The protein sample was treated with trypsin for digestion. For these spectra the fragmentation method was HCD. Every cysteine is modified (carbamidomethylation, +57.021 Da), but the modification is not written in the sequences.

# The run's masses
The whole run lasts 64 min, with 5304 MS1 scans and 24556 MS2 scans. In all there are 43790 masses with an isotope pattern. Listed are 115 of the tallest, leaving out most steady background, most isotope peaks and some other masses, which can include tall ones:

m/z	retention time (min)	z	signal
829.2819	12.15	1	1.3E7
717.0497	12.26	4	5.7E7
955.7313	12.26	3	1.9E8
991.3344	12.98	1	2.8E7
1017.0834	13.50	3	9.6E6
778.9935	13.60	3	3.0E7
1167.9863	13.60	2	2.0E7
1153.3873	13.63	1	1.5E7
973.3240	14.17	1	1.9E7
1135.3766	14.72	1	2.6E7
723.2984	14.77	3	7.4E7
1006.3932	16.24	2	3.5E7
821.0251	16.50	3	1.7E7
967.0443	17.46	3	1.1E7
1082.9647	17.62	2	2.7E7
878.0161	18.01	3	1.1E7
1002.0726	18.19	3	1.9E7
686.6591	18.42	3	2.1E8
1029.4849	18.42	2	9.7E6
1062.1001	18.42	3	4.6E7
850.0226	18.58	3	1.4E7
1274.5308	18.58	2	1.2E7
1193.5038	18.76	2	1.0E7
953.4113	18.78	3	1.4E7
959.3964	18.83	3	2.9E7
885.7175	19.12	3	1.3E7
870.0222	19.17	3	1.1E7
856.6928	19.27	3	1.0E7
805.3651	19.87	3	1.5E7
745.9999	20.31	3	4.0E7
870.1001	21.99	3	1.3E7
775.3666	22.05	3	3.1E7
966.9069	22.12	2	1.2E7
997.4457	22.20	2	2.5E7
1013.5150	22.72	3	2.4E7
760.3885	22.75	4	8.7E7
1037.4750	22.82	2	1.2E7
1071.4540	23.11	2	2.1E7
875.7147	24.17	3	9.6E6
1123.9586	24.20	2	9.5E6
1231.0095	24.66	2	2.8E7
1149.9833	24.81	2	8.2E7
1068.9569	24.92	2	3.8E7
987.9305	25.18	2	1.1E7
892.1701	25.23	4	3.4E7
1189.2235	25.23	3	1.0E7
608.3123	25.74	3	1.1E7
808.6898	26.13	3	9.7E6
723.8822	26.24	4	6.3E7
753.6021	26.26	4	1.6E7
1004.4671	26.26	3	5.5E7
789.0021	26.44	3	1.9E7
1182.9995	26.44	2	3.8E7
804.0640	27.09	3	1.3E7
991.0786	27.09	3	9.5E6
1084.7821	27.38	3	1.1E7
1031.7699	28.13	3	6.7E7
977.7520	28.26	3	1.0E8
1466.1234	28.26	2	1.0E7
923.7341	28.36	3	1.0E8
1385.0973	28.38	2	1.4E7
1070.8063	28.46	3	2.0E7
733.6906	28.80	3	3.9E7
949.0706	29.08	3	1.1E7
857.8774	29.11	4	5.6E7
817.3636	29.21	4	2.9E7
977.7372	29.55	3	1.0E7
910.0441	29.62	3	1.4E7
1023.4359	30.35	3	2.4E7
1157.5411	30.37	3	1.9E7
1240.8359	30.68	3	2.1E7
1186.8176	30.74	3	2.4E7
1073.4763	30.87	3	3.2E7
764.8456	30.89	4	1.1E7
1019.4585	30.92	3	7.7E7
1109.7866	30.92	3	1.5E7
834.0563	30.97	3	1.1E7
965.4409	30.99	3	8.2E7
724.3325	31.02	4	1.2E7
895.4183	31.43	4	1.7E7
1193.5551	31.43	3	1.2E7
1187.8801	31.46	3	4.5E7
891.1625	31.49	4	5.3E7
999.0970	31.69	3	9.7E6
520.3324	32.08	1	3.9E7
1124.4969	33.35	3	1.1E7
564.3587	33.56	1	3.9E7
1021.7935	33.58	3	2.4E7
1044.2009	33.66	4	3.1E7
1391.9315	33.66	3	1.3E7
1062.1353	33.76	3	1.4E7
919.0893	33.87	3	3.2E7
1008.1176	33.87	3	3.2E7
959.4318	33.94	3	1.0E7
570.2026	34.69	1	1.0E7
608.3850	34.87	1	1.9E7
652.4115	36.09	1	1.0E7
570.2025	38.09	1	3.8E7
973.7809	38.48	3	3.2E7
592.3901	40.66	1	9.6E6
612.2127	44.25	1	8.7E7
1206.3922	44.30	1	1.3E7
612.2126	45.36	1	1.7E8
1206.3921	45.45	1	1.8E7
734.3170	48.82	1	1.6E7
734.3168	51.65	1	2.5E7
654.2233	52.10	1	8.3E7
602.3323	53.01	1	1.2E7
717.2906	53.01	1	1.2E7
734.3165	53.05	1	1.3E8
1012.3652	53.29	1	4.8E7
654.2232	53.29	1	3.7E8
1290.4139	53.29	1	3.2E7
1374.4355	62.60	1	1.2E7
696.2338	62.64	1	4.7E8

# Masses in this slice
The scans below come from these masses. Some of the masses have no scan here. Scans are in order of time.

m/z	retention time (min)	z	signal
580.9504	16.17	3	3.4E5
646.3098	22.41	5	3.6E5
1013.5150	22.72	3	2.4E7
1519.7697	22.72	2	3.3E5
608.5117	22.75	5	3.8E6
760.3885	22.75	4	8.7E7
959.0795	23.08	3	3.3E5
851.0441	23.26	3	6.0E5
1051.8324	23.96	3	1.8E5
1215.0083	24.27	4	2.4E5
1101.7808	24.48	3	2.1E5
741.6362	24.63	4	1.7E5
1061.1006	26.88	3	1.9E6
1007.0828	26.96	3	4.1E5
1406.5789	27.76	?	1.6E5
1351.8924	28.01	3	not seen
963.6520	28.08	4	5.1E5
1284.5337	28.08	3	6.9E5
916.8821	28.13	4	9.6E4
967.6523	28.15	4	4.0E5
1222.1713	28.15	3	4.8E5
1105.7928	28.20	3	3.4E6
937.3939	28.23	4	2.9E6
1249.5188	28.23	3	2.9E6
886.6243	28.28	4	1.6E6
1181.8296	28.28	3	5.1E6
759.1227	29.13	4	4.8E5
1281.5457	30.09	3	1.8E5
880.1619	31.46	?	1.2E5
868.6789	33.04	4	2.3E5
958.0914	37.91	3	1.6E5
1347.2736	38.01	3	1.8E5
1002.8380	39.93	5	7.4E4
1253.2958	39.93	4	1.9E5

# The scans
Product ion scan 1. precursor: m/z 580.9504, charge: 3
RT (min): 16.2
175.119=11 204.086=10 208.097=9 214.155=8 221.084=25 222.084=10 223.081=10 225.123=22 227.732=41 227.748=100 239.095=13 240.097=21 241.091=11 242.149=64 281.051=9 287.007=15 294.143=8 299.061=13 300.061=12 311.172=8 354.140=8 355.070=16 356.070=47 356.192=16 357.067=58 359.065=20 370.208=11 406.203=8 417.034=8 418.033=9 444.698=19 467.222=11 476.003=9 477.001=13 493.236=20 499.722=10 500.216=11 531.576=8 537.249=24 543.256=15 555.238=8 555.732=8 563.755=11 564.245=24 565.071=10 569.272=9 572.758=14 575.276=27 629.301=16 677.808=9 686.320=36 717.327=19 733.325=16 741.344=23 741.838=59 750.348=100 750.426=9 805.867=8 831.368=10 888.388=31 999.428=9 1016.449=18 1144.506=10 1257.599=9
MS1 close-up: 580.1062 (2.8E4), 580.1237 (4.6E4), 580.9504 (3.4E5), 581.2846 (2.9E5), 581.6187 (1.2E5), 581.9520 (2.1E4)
Annotated peaks:
y1 +R	175.12
y4 +GSS	406.20
y5 +S	493.24
y7 +HS	717.33
y8 +N	831.37
y9 +G	888.39
y9(2+)	444.70
y10 +Q	1016.45
y11 +Q	1144.51
y11(2+)	572.76
y12 +L	1257.60
y12(2+)	629.30
y13(2+) +N	686.32
y14(2+) +Q	750.35
y15(3+) +Q	543.26
b2 +LQ	242.15
b3 +Q	370.21
y10-NH3	999.43
y10-H2O(2+)	499.72
y10-NH3(2+)	500.22
y11-H2O(2+)	563.76
y11-NH3(2+)	564.25
y13-NH3(2+)	677.81
y14-H2O(2+)	741.34
y14-NH3(2+)	741.84
y15-NH3(2+)	805.87
b2-NH3	225.12
b4-NH3	467.22
a2	214.16
precursor-NH3(3+)	575.28
int(QNL)	356.19
ID: LQQNLQQGNHSSGSSR (confident)

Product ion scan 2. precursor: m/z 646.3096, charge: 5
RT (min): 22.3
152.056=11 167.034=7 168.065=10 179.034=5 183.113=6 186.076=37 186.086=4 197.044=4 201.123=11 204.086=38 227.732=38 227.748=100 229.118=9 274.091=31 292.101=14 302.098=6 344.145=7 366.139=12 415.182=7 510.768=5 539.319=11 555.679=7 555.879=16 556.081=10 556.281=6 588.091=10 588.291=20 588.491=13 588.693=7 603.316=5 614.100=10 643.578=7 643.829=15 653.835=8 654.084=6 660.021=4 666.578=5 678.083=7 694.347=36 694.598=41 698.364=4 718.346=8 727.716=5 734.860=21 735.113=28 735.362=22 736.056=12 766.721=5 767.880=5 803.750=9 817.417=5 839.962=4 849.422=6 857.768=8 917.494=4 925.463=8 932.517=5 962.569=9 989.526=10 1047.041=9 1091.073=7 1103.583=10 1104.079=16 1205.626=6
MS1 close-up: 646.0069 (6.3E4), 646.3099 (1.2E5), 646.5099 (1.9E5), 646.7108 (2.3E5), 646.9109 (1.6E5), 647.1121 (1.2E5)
Annotated peaks: none
ID: unidentified

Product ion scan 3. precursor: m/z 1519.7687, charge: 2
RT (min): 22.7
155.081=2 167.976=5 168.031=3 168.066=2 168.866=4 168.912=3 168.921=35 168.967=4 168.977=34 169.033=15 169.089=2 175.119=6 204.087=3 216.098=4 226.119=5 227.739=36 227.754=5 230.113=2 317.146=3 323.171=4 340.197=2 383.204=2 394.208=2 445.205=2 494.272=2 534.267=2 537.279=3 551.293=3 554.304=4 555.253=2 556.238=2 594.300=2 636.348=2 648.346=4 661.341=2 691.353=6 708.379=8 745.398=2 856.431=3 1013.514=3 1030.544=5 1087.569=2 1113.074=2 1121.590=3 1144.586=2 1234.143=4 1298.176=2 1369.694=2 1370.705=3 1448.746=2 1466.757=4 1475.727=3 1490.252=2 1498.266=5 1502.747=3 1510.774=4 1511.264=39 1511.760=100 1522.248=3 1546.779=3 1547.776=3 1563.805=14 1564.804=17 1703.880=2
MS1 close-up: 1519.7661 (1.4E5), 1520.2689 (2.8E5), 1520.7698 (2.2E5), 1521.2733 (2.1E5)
Annotated peaks:
y1 +R	175.12
y5	554.30
y7 +PG	708.38
y10 +PPQ	1030.54
y11 +G	1087.57
y12 +G	1144.59
y14 +PQ	1369.69
y15 +P	1466.76
y16 +P	1563.81
b2 +QT	230.11
b3 +S	317.15
b4 +Q	445.21
b14	1475.73
y3-NH3	383.20
y5-NH3	537.28
y6-NH3	594.30
y7-NH3	691.35
y10-NH3	1013.51
y16-NH3	1546.78
b5-H2O	555.25
b5-NH3	556.24
precursor-H2O(2+)	1510.77
precursor-NH3(2+)	1511.26
int(PAG)	226.12
int(PPQ)	323.17
int(PPAQ)	394.21
int(PPPQGG)	534.27
y14+i	1370.71
precursor-NH3(2+)+i	1511.76
y16-NH3+i	1547.78
y16+i	1564.80
ID: QTSQQPAGPPAQQRPPPQGGPPQPGPGPQR (fairly confident)

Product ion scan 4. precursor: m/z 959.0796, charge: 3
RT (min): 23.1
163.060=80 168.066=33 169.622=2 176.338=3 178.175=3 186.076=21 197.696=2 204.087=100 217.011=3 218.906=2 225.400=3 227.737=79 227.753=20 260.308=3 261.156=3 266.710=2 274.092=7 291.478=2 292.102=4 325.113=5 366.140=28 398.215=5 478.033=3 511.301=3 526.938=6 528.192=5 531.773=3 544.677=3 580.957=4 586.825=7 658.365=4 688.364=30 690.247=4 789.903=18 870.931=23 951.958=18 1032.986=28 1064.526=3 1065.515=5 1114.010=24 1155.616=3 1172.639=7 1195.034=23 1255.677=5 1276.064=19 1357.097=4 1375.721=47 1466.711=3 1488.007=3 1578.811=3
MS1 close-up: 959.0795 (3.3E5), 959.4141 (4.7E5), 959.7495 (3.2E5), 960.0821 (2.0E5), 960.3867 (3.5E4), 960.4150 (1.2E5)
Annotated peaks:
y2 +NK	261.16
y3 +H	398.22
y4 +L	511.30
y5 +F	658.37
HexNAc-2H2O oxonium	168.07
HexNAc-H2O oxonium	186.08
HexNAc oxonium	204.09
HexHexNAc oxonium	366.14
Y2(3+)	526.94
Hex2HexNAc oxonium	528.19
Y3(3+)	580.96
Y0(2+)	586.83
Y1(2+)	688.36
Y2(2+)	789.90
Y3(2+)	870.93
Y4(2+)	951.96
Y5(2+)	1032.99
Y0	1172.64
Y1	1375.72
Y2	1578.81
ID: LVNSTFLHNK with an N-glycan of about 1703 Da, composition not settled (fairly confident)

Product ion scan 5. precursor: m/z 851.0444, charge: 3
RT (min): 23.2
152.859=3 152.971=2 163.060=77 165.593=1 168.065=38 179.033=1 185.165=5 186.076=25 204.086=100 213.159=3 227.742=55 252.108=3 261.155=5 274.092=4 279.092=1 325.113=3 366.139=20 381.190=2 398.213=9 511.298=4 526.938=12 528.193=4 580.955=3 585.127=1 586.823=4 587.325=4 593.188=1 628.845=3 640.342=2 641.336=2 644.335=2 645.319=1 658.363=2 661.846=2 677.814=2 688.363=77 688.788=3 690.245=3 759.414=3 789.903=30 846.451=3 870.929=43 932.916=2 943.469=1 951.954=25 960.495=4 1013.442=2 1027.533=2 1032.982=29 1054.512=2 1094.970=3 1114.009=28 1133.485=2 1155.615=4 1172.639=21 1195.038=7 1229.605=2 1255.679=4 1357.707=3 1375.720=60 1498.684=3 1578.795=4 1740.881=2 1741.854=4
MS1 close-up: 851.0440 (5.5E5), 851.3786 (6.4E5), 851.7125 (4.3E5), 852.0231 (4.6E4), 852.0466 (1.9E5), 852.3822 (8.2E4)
Annotated peaks:
y2 +NK	261.16
y3 +H	398.21
y4 +L	511.30
y5 +F	658.36
y6 +T	759.41
y7 +S	846.45
y8 +N	960.50
b2 +LV	213.16
y3-NH3	381.19
y5-NH3	641.34
y8-NH3	943.47
b6-H2O	644.34
b6-NH3	645.32
a2	185.17
HexNAc-2H2O oxonium	168.07
HexNAc-H2O oxonium	186.08
HexNAc oxonium	204.09
HexHexNAc oxonium	366.14
Y2(3+)	526.94
Hex2HexNAc oxonium	528.19
Y3(3+)	580.96
Y0(2+)	586.82
Y1(2+)	688.36
Y2(2+)	789.90
Y3(2+)	870.93
Y4(2+)	951.95
Y5(2+)	1032.98
Y0	1172.64
Y1	1375.72
Y2	1578.80
int(HN)	252.11
Y0(2+)+i	587.33
ID: LVN(HexNAc2Hex6)STFLHNK (fairly confident)

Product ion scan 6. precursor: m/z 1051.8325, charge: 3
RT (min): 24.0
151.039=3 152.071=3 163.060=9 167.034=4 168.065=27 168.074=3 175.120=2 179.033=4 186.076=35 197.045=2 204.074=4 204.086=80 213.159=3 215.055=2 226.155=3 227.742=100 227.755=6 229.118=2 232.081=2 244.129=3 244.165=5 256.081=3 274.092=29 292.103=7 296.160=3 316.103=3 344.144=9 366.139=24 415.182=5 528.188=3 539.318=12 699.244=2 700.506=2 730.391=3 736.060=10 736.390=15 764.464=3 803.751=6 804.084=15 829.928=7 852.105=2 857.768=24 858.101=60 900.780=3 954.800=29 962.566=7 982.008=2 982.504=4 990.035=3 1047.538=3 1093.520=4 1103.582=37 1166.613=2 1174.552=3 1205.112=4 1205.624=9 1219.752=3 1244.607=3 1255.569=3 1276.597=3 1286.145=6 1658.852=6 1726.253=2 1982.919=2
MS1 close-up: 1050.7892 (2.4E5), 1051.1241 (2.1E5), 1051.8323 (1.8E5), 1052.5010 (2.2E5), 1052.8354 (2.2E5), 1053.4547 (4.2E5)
Annotated peaks: none
ID: no confident match

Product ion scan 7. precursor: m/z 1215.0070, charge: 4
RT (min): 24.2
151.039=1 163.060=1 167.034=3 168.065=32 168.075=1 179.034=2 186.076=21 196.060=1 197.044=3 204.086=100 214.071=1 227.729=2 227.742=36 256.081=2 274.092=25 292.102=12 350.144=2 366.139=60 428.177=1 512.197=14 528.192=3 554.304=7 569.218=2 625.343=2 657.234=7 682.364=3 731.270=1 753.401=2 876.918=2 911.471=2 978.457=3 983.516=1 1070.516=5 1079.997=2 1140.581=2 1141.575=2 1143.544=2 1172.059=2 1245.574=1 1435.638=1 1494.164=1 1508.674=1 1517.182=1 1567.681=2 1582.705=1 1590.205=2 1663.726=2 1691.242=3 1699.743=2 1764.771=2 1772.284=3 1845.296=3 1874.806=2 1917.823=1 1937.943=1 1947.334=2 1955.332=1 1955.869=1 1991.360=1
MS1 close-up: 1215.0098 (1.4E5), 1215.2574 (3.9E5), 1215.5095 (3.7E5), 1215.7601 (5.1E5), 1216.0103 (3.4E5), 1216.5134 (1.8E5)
Annotated peaks:
y5	554.30
y6 +A	625.34
y7 +G	682.36
y8 +A	753.40
y10 +SA	911.47
y13 +SAA	1140.58
y20(2+)	876.92
HexNAc-2H2O oxonium	168.07
HexNAc-H2O oxonium	186.08
HexNAc oxonium	204.09
NeuAc-H2O oxonium	274.09
NeuAc oxonium	292.10
HexHexNAc oxonium	366.14
HexHexNAcFuc oxonium	512.20
Hex2HexNAc oxonium	528.19
HexHexNAcNeuAc oxonium	657.23
Y1(2+)	1070.52
Y1+Fuc(2+)	1143.54
Y2(2+)	1172.06
int(PGGTD)	428.18
y13+i	1141.58
ID: ALPGGTDN(HexNAc6Hex6Fuc1NeuAc2)ASAASAAGAPGPQR via the M+1 peak (fairly confident)

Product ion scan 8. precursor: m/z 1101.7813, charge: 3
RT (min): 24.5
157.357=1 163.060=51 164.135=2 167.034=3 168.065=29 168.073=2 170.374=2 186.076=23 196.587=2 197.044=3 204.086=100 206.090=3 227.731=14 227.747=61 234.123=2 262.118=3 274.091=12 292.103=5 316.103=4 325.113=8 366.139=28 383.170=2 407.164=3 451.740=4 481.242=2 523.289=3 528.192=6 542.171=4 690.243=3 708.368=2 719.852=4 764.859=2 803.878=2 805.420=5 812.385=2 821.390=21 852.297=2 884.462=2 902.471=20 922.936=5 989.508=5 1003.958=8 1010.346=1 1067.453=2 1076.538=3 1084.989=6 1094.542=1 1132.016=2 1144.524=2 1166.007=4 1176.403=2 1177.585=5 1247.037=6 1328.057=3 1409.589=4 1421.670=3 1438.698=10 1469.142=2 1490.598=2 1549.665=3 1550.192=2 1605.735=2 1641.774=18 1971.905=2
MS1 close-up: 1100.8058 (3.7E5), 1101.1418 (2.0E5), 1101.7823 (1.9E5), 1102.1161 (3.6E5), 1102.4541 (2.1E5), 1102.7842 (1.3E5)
Annotated peaks:
y4	523.29
y6 +GQ	708.37
y7 +P	805.42
y8 +P	902.47
y8(2+)	451.74
y9 +S	989.51
y10 +S	1076.54
y11 +T	1177.59
b2 +NF	262.12
y8-H2O	884.46
a2	234.12
HexNAc-2H2O oxonium	168.07
HexNAc-H2O oxonium	186.08
HexNAc oxonium	204.09
HexHexNAc oxonium	366.14
Hex2HexNAc oxonium	528.19
Y0(2+)	719.85
Y1(2+)	821.39
Y2(2+)	922.94
Y3(2+)	1003.96
Y4(2+)	1084.99
Y5(2+)	1166.01
Y0	1438.70
Y1	1641.77
int(PPGQT)	481.24
ID: NFTSSPPGQTQFK carrying about 1865 Da of N-glycan of unsettled composition (fairly confident)

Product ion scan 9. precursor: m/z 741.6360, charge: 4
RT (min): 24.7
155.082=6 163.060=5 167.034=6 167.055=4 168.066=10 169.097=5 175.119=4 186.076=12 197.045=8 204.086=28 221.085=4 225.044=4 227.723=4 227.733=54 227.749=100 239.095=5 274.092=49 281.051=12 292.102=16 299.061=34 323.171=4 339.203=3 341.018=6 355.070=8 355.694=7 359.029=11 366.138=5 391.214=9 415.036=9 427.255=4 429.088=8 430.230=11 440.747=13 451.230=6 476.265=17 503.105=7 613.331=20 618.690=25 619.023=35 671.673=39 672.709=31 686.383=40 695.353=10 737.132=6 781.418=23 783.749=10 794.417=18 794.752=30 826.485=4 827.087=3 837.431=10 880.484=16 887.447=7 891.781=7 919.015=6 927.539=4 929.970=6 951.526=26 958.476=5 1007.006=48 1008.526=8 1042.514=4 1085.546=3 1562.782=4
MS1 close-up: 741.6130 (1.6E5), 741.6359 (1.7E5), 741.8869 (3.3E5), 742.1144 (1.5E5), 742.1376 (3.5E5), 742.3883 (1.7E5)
Annotated peaks:
y4	430.23
y9	887.45
y11 +PT	1085.55
y16	1562.78
y19(2+) +PAQ	929.97
y20(2+) +G	958.48
y21(2+) +P	1007.01
y21(3+)	671.67
y22(3+) +A	695.35
b7	613.33
b8(2+) +P	355.69
b9 +A	781.42
b9(2+)	391.21
b10 +V	880.48
b10(2+)	440.75
b11 +A	951.53
b11(2+)	476.27
precursor-H2O(4+)	737.13
int(APGP)	323.17
int(APAV)	339.20
int(PGPAQ)	451.23
ID: KAEAAAAPAVAPGPAQPGHVSPTPATTSPGEK (fairly confident)

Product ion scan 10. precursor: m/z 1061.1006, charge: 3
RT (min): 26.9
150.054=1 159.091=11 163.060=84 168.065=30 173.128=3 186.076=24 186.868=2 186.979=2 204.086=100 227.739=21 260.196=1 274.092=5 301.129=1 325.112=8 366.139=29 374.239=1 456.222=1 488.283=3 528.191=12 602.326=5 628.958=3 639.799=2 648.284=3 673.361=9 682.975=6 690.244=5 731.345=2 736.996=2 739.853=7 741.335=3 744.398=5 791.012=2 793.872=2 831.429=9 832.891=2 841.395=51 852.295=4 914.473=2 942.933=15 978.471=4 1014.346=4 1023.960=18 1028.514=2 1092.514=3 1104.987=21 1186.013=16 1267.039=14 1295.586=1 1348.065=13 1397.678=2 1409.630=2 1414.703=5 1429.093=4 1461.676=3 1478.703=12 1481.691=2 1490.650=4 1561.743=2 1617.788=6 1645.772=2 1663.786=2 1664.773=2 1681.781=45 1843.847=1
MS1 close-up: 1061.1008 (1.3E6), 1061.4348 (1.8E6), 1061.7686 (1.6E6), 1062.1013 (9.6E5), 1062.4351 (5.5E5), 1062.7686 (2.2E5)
Annotated peaks:
y2 +IK	260.20
y3 +N	374.24
y4 +N	488.28
y5 +N	602.33
y6 +A	673.36
y7 +A	744.40
y8 +S	831.43
y9 +M(ox)	978.47
y10 +N	1092.51
y11(2+) +W	639.80
b5	648.28
y9-CH4SO	914.47
y10-CH4SO	1028.51
a2	173.13
HexNAc-2H2O oxonium	168.07
HexNAc-H2O oxonium	186.08
HexNAc oxonium	204.09
HexHexNAc oxonium	366.14
Hex2HexNAc oxonium	528.19
Y2(3+)	628.96
Y3(3+)	682.98
Y4(3+)	737.00
Y0(2+)	739.85
Y5(3+)	791.01
Y1(2+)	841.40
Y2(2+)	942.93
Y3(2+)	1023.96
Y4(2+)	1104.99
Y5(2+)	1186.01
Y0	1478.70
Y1	1681.78
int(WN)	301.13
int(NNNI)	456.22
Imm-W	159.09
ID: SLWNM(ox)SAANNNIK carrying about 1703 Da of N-glycan of unsettled composition (fairly confident)

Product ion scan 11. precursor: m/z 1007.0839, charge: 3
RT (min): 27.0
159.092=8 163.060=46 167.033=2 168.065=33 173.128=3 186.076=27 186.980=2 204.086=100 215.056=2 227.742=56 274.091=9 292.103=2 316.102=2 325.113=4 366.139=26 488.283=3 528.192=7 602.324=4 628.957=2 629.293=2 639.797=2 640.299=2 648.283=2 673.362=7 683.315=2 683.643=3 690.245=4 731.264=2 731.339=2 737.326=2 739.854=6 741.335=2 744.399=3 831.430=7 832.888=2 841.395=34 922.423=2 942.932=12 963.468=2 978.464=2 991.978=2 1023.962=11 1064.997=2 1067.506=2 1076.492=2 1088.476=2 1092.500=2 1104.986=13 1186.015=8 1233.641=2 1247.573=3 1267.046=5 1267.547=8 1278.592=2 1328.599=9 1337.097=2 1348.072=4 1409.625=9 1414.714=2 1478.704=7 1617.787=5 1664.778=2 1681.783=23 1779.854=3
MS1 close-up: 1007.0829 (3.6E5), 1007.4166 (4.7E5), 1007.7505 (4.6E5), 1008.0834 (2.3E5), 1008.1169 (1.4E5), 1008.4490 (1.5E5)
Annotated peaks:
y4	488.28
y5 +N	602.32
y6 +A	673.36
y7 +A	744.40
y8 +S	831.43
y9 +M(ox)	978.46
y10 +N	1092.50
y11 +W	1278.59
y11(2+)	639.80
b5	648.28
a2	173.13
HexNAc-2H2O oxonium	168.07
HexNAc-H2O oxonium	186.08
HexNAc oxonium	204.09
HexHexNAc oxonium	366.14
Hex2HexNAc oxonium	528.19
Y2(3+)	628.96
Y0(2+)	739.85
Y1(2+)	841.40
Y2(2+)	942.93
Y3(2+)	1023.96
Y4(2+)	1104.99
Y5(2+)	1186.02
Y0	1478.70
Y1	1681.78
Imm-W	159.09
Y2(3+)+i	629.29
y11(2+)+i	640.30
ID: SLWNM(ox)SAANNNIK with an N-glycan of about 1541 Da, composition not settled (fairly confident)

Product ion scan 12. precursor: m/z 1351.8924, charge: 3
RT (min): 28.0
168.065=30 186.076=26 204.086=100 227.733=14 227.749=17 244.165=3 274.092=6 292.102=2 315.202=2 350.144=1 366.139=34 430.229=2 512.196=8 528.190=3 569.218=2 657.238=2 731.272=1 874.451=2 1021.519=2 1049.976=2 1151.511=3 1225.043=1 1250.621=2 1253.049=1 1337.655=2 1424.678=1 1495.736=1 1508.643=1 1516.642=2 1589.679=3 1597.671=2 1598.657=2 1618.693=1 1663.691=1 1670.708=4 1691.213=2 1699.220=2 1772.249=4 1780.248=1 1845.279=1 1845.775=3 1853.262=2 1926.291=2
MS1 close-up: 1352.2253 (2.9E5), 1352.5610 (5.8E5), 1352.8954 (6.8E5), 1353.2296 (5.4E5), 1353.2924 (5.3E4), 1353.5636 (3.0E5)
Annotated peaks:
y2 +PK	244.17
y3 +A	315.20
y4 +D	430.23
y8	874.45
y9 +F	1021.52
y11 +TQ	1250.62
y12 +S	1337.66
y13 +S	1424.68
y14 +A	1495.74
HexNAc-2H2O oxonium	168.07
HexNAc-H2O oxonium	186.08
HexNAc oxonium	204.09
NeuAc-H2O oxonium	274.09
NeuAc oxonium	292.10
HexHexNAc oxonium	366.14
Hex2HexNAc oxonium	528.19
HexHexNAcNeuAc oxonium	657.24
Y0(2+)	1049.98
Y1(2+)	1151.51
Y2(2+)	1253.05
ID: GTNESDASSTQFTTEIDAPK carrying about 1955 Da of N-glycan of unsettled composition (fairly confident)

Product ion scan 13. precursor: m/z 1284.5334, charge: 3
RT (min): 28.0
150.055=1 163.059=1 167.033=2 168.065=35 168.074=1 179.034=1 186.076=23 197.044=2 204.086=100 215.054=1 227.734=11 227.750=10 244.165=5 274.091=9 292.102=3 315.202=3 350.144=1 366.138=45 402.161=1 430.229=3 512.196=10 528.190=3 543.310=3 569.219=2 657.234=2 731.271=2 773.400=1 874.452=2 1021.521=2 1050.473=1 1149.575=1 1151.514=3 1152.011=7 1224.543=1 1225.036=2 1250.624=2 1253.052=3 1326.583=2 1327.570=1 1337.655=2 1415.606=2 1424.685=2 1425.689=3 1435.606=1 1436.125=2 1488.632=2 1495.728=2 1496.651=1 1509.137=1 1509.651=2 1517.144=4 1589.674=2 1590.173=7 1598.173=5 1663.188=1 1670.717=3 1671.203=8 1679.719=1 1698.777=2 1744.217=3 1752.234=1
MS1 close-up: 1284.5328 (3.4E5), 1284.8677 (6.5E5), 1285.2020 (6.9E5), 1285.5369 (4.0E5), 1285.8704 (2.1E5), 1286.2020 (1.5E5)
Annotated peaks:
y2 +PK	244.17
y3 +A	315.20
y4 +D	430.23
y5 +I	543.31
y7 +TE	773.40
y8 +T	874.45
y9 +F	1021.52
y10 +Q	1149.58
y11 +T	1250.62
y12 +S	1337.66
y13 +S	1424.69
y14 +A	1495.73
b4	402.16
HexNAc-2H2O oxonium	168.07
HexNAc-H2O oxonium	186.08
HexNAc oxonium	204.09
HexHexNAc oxonium	366.14
HexHexNAcFuc oxonium	512.20
Hex2HexNAc oxonium	528.19
Y1(2+)	1151.51
Y1+Fuc(2+)	1224.54
Y2(2+)	1253.05
Y1(2+)+i	1152.01
Y1+Fuc(2+)+i	1225.04
y13+i	1425.69
ID: GTNESDASSTQFTTEIDAPK plus an N-glycan near 1753 Da; its composition is open (fairly confident)

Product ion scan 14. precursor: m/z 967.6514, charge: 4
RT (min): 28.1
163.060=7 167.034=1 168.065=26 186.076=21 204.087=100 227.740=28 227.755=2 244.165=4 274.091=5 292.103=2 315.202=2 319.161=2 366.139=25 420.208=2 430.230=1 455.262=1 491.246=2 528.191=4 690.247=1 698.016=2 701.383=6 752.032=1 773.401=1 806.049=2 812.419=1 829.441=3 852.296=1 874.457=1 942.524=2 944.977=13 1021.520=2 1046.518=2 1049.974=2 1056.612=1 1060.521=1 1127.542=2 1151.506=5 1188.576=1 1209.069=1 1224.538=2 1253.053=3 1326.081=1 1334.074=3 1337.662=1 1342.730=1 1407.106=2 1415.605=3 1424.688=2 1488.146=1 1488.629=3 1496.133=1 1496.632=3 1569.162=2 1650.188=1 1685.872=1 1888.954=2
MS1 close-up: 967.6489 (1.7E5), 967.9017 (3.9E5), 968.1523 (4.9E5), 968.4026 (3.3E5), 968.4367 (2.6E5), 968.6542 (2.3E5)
Annotated peaks:
y2 +PK	244.17
y3 +A	315.20
y4 +D	430.23
y7 +TEI	773.40
y8 +T	874.46
y9 +F	1021.52
y12 +STQ	1337.66
y13 +S	1424.69
HexNAc-2H2O oxonium	168.07
HexNAc-H2O oxonium	186.08
HexNAc oxonium	204.09
HexHexNAc oxonium	366.14
Hex2HexNAc oxonium	528.19
Y0(2+)	1049.97
Y1(2+)	1151.51
Y1+Fuc(2+)	1224.54
Y2(2+)	1253.05
Y2+Fuc(2+)	1326.08
Y3(2+)	1334.07
Y5(2+)	1496.13
Y5(2+)+i	1496.63
ID: GTNESDASSTQFTTEIDAPK plus an N-glycan near 1769 Da; its composition is open (fairly confident)

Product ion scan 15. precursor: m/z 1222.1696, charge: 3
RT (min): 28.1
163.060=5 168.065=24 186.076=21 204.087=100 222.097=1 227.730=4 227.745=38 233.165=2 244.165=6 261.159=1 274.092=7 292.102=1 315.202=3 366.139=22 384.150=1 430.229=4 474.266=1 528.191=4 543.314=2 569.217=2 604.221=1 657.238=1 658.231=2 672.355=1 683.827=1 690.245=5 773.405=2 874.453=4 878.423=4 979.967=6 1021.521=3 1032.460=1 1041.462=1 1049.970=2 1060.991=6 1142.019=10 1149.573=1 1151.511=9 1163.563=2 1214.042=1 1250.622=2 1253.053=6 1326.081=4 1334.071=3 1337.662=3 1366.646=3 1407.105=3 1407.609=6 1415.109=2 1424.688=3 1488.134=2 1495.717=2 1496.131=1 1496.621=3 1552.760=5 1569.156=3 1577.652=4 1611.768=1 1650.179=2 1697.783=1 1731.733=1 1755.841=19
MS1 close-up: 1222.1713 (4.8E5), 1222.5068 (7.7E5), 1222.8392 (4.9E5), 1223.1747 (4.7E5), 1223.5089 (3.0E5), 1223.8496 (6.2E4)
Annotated peaks:
y2 +PK	244.17
y3 +A	315.20
y4 +D	430.23
y5 +I	543.31
y6 +E	672.36
y7 +T	773.41
y8 +T	874.45
y9 +F	1021.52
y10 +Q	1149.57
y11 +T	1250.62
y12 +S	1337.66
y13 +S	1424.69
y14 +A	1495.72
y16 +SD	1697.78
b6	604.22
b4-H2O	384.15
b7-NH3	658.23
HexNAc-2H2O oxonium	168.07
HexNAc-H2O oxonium	186.08
HexNAc oxonium	204.09
HexHexNAc oxonium	366.14
Hex2HexNAc oxonium	528.19
Y0(2+)	1049.97
Y1(2+)	1151.51
Y2(2+)	1253.05
Y2+Fuc(2+)	1326.08
Y3(2+)	1334.07
Y4(2+)	1415.11
Y5(2+)	1496.13
Y5(2+)+i	1496.62
ID: GTNESDASSTQFTTEIDAPK plus an N-glycan near 1566 Da; its composition is open (fairly confident)

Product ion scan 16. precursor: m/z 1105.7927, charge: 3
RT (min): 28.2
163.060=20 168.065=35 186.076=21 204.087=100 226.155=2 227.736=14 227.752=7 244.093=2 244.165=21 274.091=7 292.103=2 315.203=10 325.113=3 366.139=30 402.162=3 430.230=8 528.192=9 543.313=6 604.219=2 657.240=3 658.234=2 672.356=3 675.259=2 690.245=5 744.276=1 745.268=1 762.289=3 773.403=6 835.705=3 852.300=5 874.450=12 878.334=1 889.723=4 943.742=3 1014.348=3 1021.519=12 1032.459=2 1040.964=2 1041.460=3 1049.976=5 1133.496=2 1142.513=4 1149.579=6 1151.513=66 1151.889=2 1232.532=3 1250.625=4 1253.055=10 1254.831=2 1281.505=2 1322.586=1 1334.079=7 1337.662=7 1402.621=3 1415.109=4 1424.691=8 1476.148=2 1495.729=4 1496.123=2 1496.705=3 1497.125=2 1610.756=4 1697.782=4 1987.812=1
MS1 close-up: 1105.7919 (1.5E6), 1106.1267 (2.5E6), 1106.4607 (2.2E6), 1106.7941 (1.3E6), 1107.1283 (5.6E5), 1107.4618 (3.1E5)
Annotated peaks:
y2 +PK	244.17
y3 +A	315.20
y4 +D	430.23
y5 +I	543.31
y6 +E	672.36
y7 +T	773.40
y8 +T	874.45
y9 +F	1021.52
y10 +Q	1149.58
y11 +T	1250.63
y12 +S	1337.66
y13 +S	1424.69
y14 +A	1495.73
y15 +D	1610.76
y16 +S	1697.78
b4	402.16
b6 +SD	604.22
b7 +A	675.26
b8 +S	762.29
y2-H2O	226.16
b7-NH3	658.23
b8-H2O	744.28
b8-NH3	745.27
HexNAc-2H2O oxonium	168.07
HexNAc-H2O oxonium	186.08
HexNAc oxonium	204.09
HexHexNAc oxonium	366.14
Hex2HexNAc oxonium	528.19
Y2(3+)	835.71
Y3(3+)	889.72
Y4(3+)	943.74
Y0(2+)	1049.98
Y1(2+)	1151.51
Y2(2+)	1253.06
Y3(2+)	1334.08
Y4(2+)	1415.11
Y5(2+)	1496.12
int(NE)	244.09
ID: GTNESDASSTQFTTEIDAPK with an N-glycan of about 1216 Da, composition not settled (fairly confident)

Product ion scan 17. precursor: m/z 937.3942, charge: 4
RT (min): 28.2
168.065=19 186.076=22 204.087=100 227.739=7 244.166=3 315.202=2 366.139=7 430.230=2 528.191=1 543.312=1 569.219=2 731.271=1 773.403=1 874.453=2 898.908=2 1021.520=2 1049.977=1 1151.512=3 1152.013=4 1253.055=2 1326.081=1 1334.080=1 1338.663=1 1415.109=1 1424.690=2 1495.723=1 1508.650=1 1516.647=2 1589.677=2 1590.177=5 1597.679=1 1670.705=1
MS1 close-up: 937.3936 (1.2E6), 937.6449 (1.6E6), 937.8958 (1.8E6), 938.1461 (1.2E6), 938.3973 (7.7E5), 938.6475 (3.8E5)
Annotated peaks:
y2 +PK	244.17
y3 +A	315.20
y4 +D	430.23
y5 +I	543.31
y7 +TE	773.40
y8 +T	874.45
y9 +F	1021.52
y13	1424.69
y14 +A	1495.72
HexNAc-2H2O oxonium	168.07
HexNAc-H2O oxonium	186.08
HexNAc oxonium	204.09
HexHexNAc oxonium	366.14
Hex2HexNAc oxonium	528.19
Y0(2+)	1049.98
Y1(2+)	1151.51
Y2(2+)	1253.06
Y2+Fuc(2+)	1326.08
Y3(2+)	1334.08
Y4(2+)	1415.11
Y1(2+)+i	1152.01
ID: GTNESDASSTQFTTEIDAPK with an N-glycan of about 1648 Da, composition not settled (fairly confident)

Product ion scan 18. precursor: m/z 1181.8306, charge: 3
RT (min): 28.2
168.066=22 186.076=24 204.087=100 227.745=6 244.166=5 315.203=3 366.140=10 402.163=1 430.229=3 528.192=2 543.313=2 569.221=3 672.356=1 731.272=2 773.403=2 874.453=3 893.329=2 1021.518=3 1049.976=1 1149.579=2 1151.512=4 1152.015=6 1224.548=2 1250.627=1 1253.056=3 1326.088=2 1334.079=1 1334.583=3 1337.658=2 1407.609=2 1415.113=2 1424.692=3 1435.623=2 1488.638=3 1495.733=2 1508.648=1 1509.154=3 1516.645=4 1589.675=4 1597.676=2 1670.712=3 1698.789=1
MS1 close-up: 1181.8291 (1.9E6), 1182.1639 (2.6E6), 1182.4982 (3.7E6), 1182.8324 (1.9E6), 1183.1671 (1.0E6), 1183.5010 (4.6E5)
Annotated peaks:
y2 +PK	244.17
y3 +A	315.20
y4 +D	430.23
y5 +I	543.31
y6 +E	672.36
y7 +T	773.40
y8 +T	874.45
y9 +F	1021.52
y10 +Q	1149.58
y11 +T	1250.63
y12 +S	1337.66
y13 +S	1424.69
y14 +A	1495.73
b4	402.16
HexNAc-2H2O oxonium	168.07
HexNAc-H2O oxonium	186.08
HexNAc oxonium	204.09
HexHexNAc oxonium	366.14
Hex2HexNAc oxonium	528.19
Y0(2+)	1049.98
Y1(2+)	1151.51
Y1+Fuc(2+)	1224.55
Y2(2+)	1253.06
Y2+Fuc(2+)	1326.09
Y3(2+)	1334.08
Y4(2+)	1415.11
Y1(2+)+i	1152.02
Y3(2+)+i	1334.58
ID: GTN(HexNAc4Hex3Fuc1)ESDASSTQFTTEIDAPK (fairly confident)

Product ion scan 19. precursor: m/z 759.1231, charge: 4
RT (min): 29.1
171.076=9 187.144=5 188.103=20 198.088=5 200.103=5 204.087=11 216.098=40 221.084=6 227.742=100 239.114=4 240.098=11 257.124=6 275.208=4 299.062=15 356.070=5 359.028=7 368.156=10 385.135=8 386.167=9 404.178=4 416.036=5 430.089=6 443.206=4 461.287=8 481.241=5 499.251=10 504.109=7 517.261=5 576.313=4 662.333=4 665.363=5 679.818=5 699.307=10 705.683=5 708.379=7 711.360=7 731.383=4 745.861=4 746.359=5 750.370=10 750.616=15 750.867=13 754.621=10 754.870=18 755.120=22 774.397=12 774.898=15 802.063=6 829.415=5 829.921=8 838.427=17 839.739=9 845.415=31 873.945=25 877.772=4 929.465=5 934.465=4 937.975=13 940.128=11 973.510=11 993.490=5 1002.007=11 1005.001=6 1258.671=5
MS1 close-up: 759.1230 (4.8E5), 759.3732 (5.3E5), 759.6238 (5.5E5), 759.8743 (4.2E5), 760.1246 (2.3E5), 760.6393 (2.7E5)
Annotated peaks:
y2 +KK	275.21
y3 +W	461.29
y4 +D	576.31
y7 +PGD	845.42
y8 +K	973.51
y11 +ATI	1258.67
y12(2+) +A	665.36
y14(2+) +SM	774.40
y15(2+) +Q	838.43
y16(2+) +A	873.95
y17(2+) +Q	937.98
y18(2+) +Q	1002.01
y23(3+)	839.74
y26(3+) +STI	940.13
b2 +NT	216.10
b4 +ST	404.18
b5 +I	517.26
y15-H2O(2+)	829.42
y15-NH3(2+)	829.92
y17-NH3(2+)	929.47
y18-NH3(2+)	993.49
b2-H2O	198.09
b4-H2O	386.17
b5-H2O	499.25
a2	188.10
precursor-H2O(4+)	754.62
precursor-NH3(4+)	754.87
int(QA)	200.10
int(QQ)	257.12
int(PGDD)	385.14
int(PGDDWK)	699.31
precursor-NH3(4+)+i	755.12
y14(2+)+i	774.90
ID: NTSTINNGTQQQAQSMAATIKPGDDWKK (confident)

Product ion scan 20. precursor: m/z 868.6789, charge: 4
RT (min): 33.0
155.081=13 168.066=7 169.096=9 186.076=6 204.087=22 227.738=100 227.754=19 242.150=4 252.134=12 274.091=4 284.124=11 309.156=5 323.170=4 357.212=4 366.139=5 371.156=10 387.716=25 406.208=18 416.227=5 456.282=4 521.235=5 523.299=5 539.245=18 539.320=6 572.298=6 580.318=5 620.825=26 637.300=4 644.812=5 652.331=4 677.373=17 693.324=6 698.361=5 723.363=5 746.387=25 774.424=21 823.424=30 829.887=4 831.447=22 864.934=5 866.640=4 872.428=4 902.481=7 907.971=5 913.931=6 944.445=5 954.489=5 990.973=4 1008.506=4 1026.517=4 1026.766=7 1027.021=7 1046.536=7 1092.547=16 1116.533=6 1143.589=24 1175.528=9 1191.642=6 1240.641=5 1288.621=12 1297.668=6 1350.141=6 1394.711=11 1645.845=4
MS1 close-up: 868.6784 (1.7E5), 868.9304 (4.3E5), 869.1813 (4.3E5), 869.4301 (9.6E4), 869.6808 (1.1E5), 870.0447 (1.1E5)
Annotated peaks:
y5	523.30
y6 +G	580.32
y7 +P	677.37
y8 +P	774.42
y8(2+)	387.72
y9 +G	831.45
y9(2+)	416.23
y10 +A	902.48
y12 +GS	1046.54
y13 +P	1143.59
y13(2+)	572.30
y14 +P	1240.64
y14(2+)	620.83
y15 +G	1297.67
y16 +P	1394.71
y17(2+) +P	746.39
y19 +PG	1645.85
y19(2+)	823.42
y23(2+)	1008.51
y25(2+) +PA	1092.55
b3 +EKV	357.21
b4 +V	456.28
b5 +T(ph)	637.30
b11	1175.53
b12 +I	1288.62
b12(2+)	644.81
b16(2+)	829.89
b18(2+) +PA	913.93
b20(2+) +PG	990.97
b23(2+) +PPG	1116.53
b5-H3PO4	539.32
int(PG)	155.08
int(PA)	169.10
int(PGP)	252.13
int(PAD)	284.12
int(GPPG)	309.16
int(PAPG)	323.17
int(PADS)	371.16
int(PGPPG)	406.21
int(PPAASD)	539.25
ID: EKVVT(ph)PPAASDIPADSPAPGPPGPPGSAGPPGPPGPR (fairly confident)

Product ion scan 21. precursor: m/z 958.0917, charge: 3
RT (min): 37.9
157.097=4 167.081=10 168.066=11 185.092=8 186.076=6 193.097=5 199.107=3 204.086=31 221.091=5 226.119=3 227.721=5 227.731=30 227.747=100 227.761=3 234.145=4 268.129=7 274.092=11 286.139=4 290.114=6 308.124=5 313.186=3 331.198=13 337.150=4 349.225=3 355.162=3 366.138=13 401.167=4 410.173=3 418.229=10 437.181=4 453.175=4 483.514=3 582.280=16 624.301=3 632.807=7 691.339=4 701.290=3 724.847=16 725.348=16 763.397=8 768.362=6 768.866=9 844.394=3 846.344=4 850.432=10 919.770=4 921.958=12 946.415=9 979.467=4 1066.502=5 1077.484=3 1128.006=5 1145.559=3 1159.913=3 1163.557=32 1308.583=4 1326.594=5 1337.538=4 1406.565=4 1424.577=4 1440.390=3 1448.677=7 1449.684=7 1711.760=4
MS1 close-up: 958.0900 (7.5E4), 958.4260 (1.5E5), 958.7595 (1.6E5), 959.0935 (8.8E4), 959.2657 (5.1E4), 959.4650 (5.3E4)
Annotated peaks:
y2 +SK	234.15
y3 +P	331.20
y4 +S	418.23
y7 +PTF	763.40
y8 +S	850.43
y9 +E	979.47
y10 +S	1066.50
y11 +P	1163.56
y11(2+)	582.28
y12(2+) +T	632.81
y14 +PS	1448.68
y14(2+)	724.85
y15(2+) +S	768.36
y18(2+) +PPL	921.96
y21(2+) +GSS(ph)	1077.48
y22(2+) +T	1128.01
y25(2+) +SYF	1326.59
b2 +GY	221.09
b3 +S	308.12
b12	1337.54
b13 +S	1424.58
y3-H2O	313.19
y3-H2O(2+)	157.10
b3-H2O	290.11
b4-H2O	453.18
b6-H2O	701.29
b13-H2O	1406.57
a2	193.10
int(PST-H2O)	268.13
int(PST)	286.14
int(PSES)	401.17
y14(2+)+i	725.35
y15(2+)+i	768.87
y14+i	1449.68
ID: GYSYFTGSS(ph)PPLSPSTPSESPTFSPSK (leaning); or GYSYFTGS(ph)SPPLSPSTPSESPTFSPSK (doubtful)
Positional isomers that this scan does not fully resolve.

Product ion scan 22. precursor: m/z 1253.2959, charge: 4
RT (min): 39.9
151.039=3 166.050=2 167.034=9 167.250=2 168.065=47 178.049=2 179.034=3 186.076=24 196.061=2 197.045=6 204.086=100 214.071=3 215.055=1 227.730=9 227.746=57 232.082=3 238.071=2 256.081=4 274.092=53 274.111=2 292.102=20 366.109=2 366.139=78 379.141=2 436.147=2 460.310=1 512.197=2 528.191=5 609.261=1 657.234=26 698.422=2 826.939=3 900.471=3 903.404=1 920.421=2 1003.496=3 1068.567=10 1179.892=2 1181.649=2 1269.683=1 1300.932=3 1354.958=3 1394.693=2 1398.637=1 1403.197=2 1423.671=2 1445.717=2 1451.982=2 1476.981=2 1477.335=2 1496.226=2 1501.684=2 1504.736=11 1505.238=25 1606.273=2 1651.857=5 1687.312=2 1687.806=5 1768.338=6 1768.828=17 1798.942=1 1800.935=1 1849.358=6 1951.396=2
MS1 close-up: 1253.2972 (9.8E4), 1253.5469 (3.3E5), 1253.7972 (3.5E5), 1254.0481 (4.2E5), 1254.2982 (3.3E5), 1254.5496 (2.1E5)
Annotated peaks:
y4	460.31
y6 +TH	698.42
y8 +SD	900.47
y10 +PA	1068.57
y11 +L	1181.65
y16	1651.86
y17 +F	1798.94
b3 +CFA	379.14
b8	920.42
b8-NH3	903.40
HexNAc-2H2O oxonium	168.07
HexNAc-H2O oxonium	186.08
HexNAc oxonium	204.09
NeuAc-H2O oxonium	274.09
NeuAc oxonium	292.10
HexHexNAc oxonium	366.14
Hex2HexNAc oxonium	528.19
HexHexNAcNeuAc oxonium	657.23
Y1(3+)	1003.50
Y0(2+)	1403.20
Y1(2+)	1504.74
Y2(2+)	1606.27
Y3(2+)	1687.31
Y4(2+)	1768.34
Y5(2+)	1849.36
int(PASDTH)	609.26
Y1(2+)+i	1505.24
Y3(2+)+i	1687.81
Y4(2+)+i	1768.83
ID: CFANTVNLSFPSAQSLPASDTHLTVK carrying about 2205 Da of N-glycan of unsettled composition (fairly confident)

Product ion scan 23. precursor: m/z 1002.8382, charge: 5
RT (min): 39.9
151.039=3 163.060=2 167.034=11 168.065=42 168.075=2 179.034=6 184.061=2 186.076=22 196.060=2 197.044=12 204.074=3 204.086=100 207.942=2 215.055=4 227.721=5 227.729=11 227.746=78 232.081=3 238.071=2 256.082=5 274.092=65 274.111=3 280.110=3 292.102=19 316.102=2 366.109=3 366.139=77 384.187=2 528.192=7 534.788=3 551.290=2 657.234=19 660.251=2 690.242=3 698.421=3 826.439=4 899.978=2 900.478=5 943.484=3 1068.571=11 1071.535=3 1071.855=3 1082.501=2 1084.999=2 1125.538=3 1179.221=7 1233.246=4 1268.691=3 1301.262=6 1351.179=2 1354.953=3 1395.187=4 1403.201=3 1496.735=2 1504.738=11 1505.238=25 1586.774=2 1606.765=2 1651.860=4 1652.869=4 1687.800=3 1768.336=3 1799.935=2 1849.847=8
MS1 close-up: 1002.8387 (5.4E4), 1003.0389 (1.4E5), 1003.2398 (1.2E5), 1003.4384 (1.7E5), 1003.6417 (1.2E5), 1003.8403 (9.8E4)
Annotated peaks:
y6	698.42
y8 +SD	900.48
y10 +PA	1068.57
y10(2+)	534.79
y12 +SL	1268.69
y16	1651.86
y16(2+)	826.44
y16(3+)	551.29
y17(2+) +F	899.98
y18(2+) +S	943.48
a2	280.11
HexNAc-2H2O oxonium	168.07
HexNAc-H2O oxonium	186.08
HexNAc oxonium	204.09
NeuAc-H2O oxonium	274.09
NeuAc oxonium	292.10
HexHexNAc oxonium	366.14
Hex2HexNAc oxonium	528.19
HexHexNAcNeuAc oxonium	657.23
Y4(3+)	1179.22
Y5(3+)	1233.25
Y0(2+)	1403.20
Y1(2+)	1504.74
Y4(2+)	1768.34
int(PSAQ)	384.19
Y1(2+)+i	1505.24
y16+i	1652.87
ID: CFANTVN(HexNAc4Hex5NeuAc2)LSFPSAQSLPASDTHLTVK (fairly confident)

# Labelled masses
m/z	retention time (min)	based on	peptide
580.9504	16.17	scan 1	LQQNLQQGNHSSGSSR
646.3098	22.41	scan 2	not assigned
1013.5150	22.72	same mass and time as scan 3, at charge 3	QTSQQPAGPPAQQRPPPQGGPPQPGPGPQR
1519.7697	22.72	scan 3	QTSQQPAGPPAQQRPPPQGGPPQPGPGPQR
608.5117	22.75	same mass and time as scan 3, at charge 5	QTSQQPAGPPAQQRPPPQGGPPQPGPGPQR
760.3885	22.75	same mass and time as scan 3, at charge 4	QTSQQPAGPPAQQRPPPQGGPPQPGPGPQR
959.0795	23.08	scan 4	LVNSTFLHNK, glycosylated (about 1703 Da of glycan, composition uncertain)
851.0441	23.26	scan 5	LVN(HexNAc2Hex6)STFLHNK
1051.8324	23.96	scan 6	not assigned
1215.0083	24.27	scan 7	ALPGGTDN(HexNAc6Hex6Fuc1NeuAc2)ASAASAAGAPGPQR via the M+1 peak
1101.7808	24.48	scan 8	NFTSSPPGQTQFK plus an N-glycan near 1865 Da; its composition is open
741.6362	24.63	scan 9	KAEAAAAPAVAPGPAQPGHVSPTPATTSPGEK
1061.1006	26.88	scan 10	SLWNM(ox)SAANNNIK carrying about 1703 Da of N-glycan of unsettled composition
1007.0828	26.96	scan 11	SLWNM(ox)SAANNNIK plus an N-glycan near 1541 Da; its composition is open
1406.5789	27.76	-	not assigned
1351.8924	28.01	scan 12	GTNESDASSTQFTTEIDAPK with an N-glycan of about 1955 Da, composition not settled
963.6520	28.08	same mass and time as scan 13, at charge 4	GTNESDASSTQFTTEIDAPK, glycosylated (about 1753 Da of glycan, composition uncertain)
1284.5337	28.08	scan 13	GTNESDASSTQFTTEIDAPK carrying about 1753 Da of N-glycan of unsettled composition
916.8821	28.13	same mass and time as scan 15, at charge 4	GTNESDASSTQFTTEIDAPK with an N-glycan of about 1566 Da, composition not settled
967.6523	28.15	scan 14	GTNESDASSTQFTTEIDAPK carrying about 1769 Da of N-glycan of unsettled composition
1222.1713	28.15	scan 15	GTNESDASSTQFTTEIDAPK carrying about 1566 Da of N-glycan of unsettled composition
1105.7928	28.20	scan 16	GTNESDASSTQFTTEIDAPK with an N-glycan of about 1216 Da, composition not settled
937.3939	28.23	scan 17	GTNESDASSTQFTTEIDAPK, glycosylated (about 1648 Da of glycan, composition uncertain)
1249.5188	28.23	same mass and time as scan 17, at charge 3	GTNESDASSTQFTTEIDAPK carrying about 1648 Da of N-glycan of unsettled composition
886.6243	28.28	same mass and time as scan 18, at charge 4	GTN(HexNAc4Hex3Fuc1)ESDASSTQFTTEIDAPK
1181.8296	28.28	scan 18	GTN(HexNAc4Hex3Fuc1)ESDASSTQFTTEIDAPK
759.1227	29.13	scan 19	NTSTINNGTQQQAQSMAATIKPGDDWKK
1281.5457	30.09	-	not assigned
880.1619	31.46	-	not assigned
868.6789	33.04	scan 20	EKVVT(ph)PPAASDIPADSPAPGPPGPPGSAGPPGPPGPR
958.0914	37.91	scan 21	GYSYFTGSS(ph)PPLSPSTPSESPTFSPSK (site uncertain)
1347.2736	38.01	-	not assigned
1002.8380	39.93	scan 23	CFANTVN(HexNAc4Hex5NeuAc2)LSFPSAQSLPASDTHLTVK
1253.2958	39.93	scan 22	CFANTVNLSFPSAQSLPASDTHLTVK carrying about 2205 Da of N-glycan of unsettled composition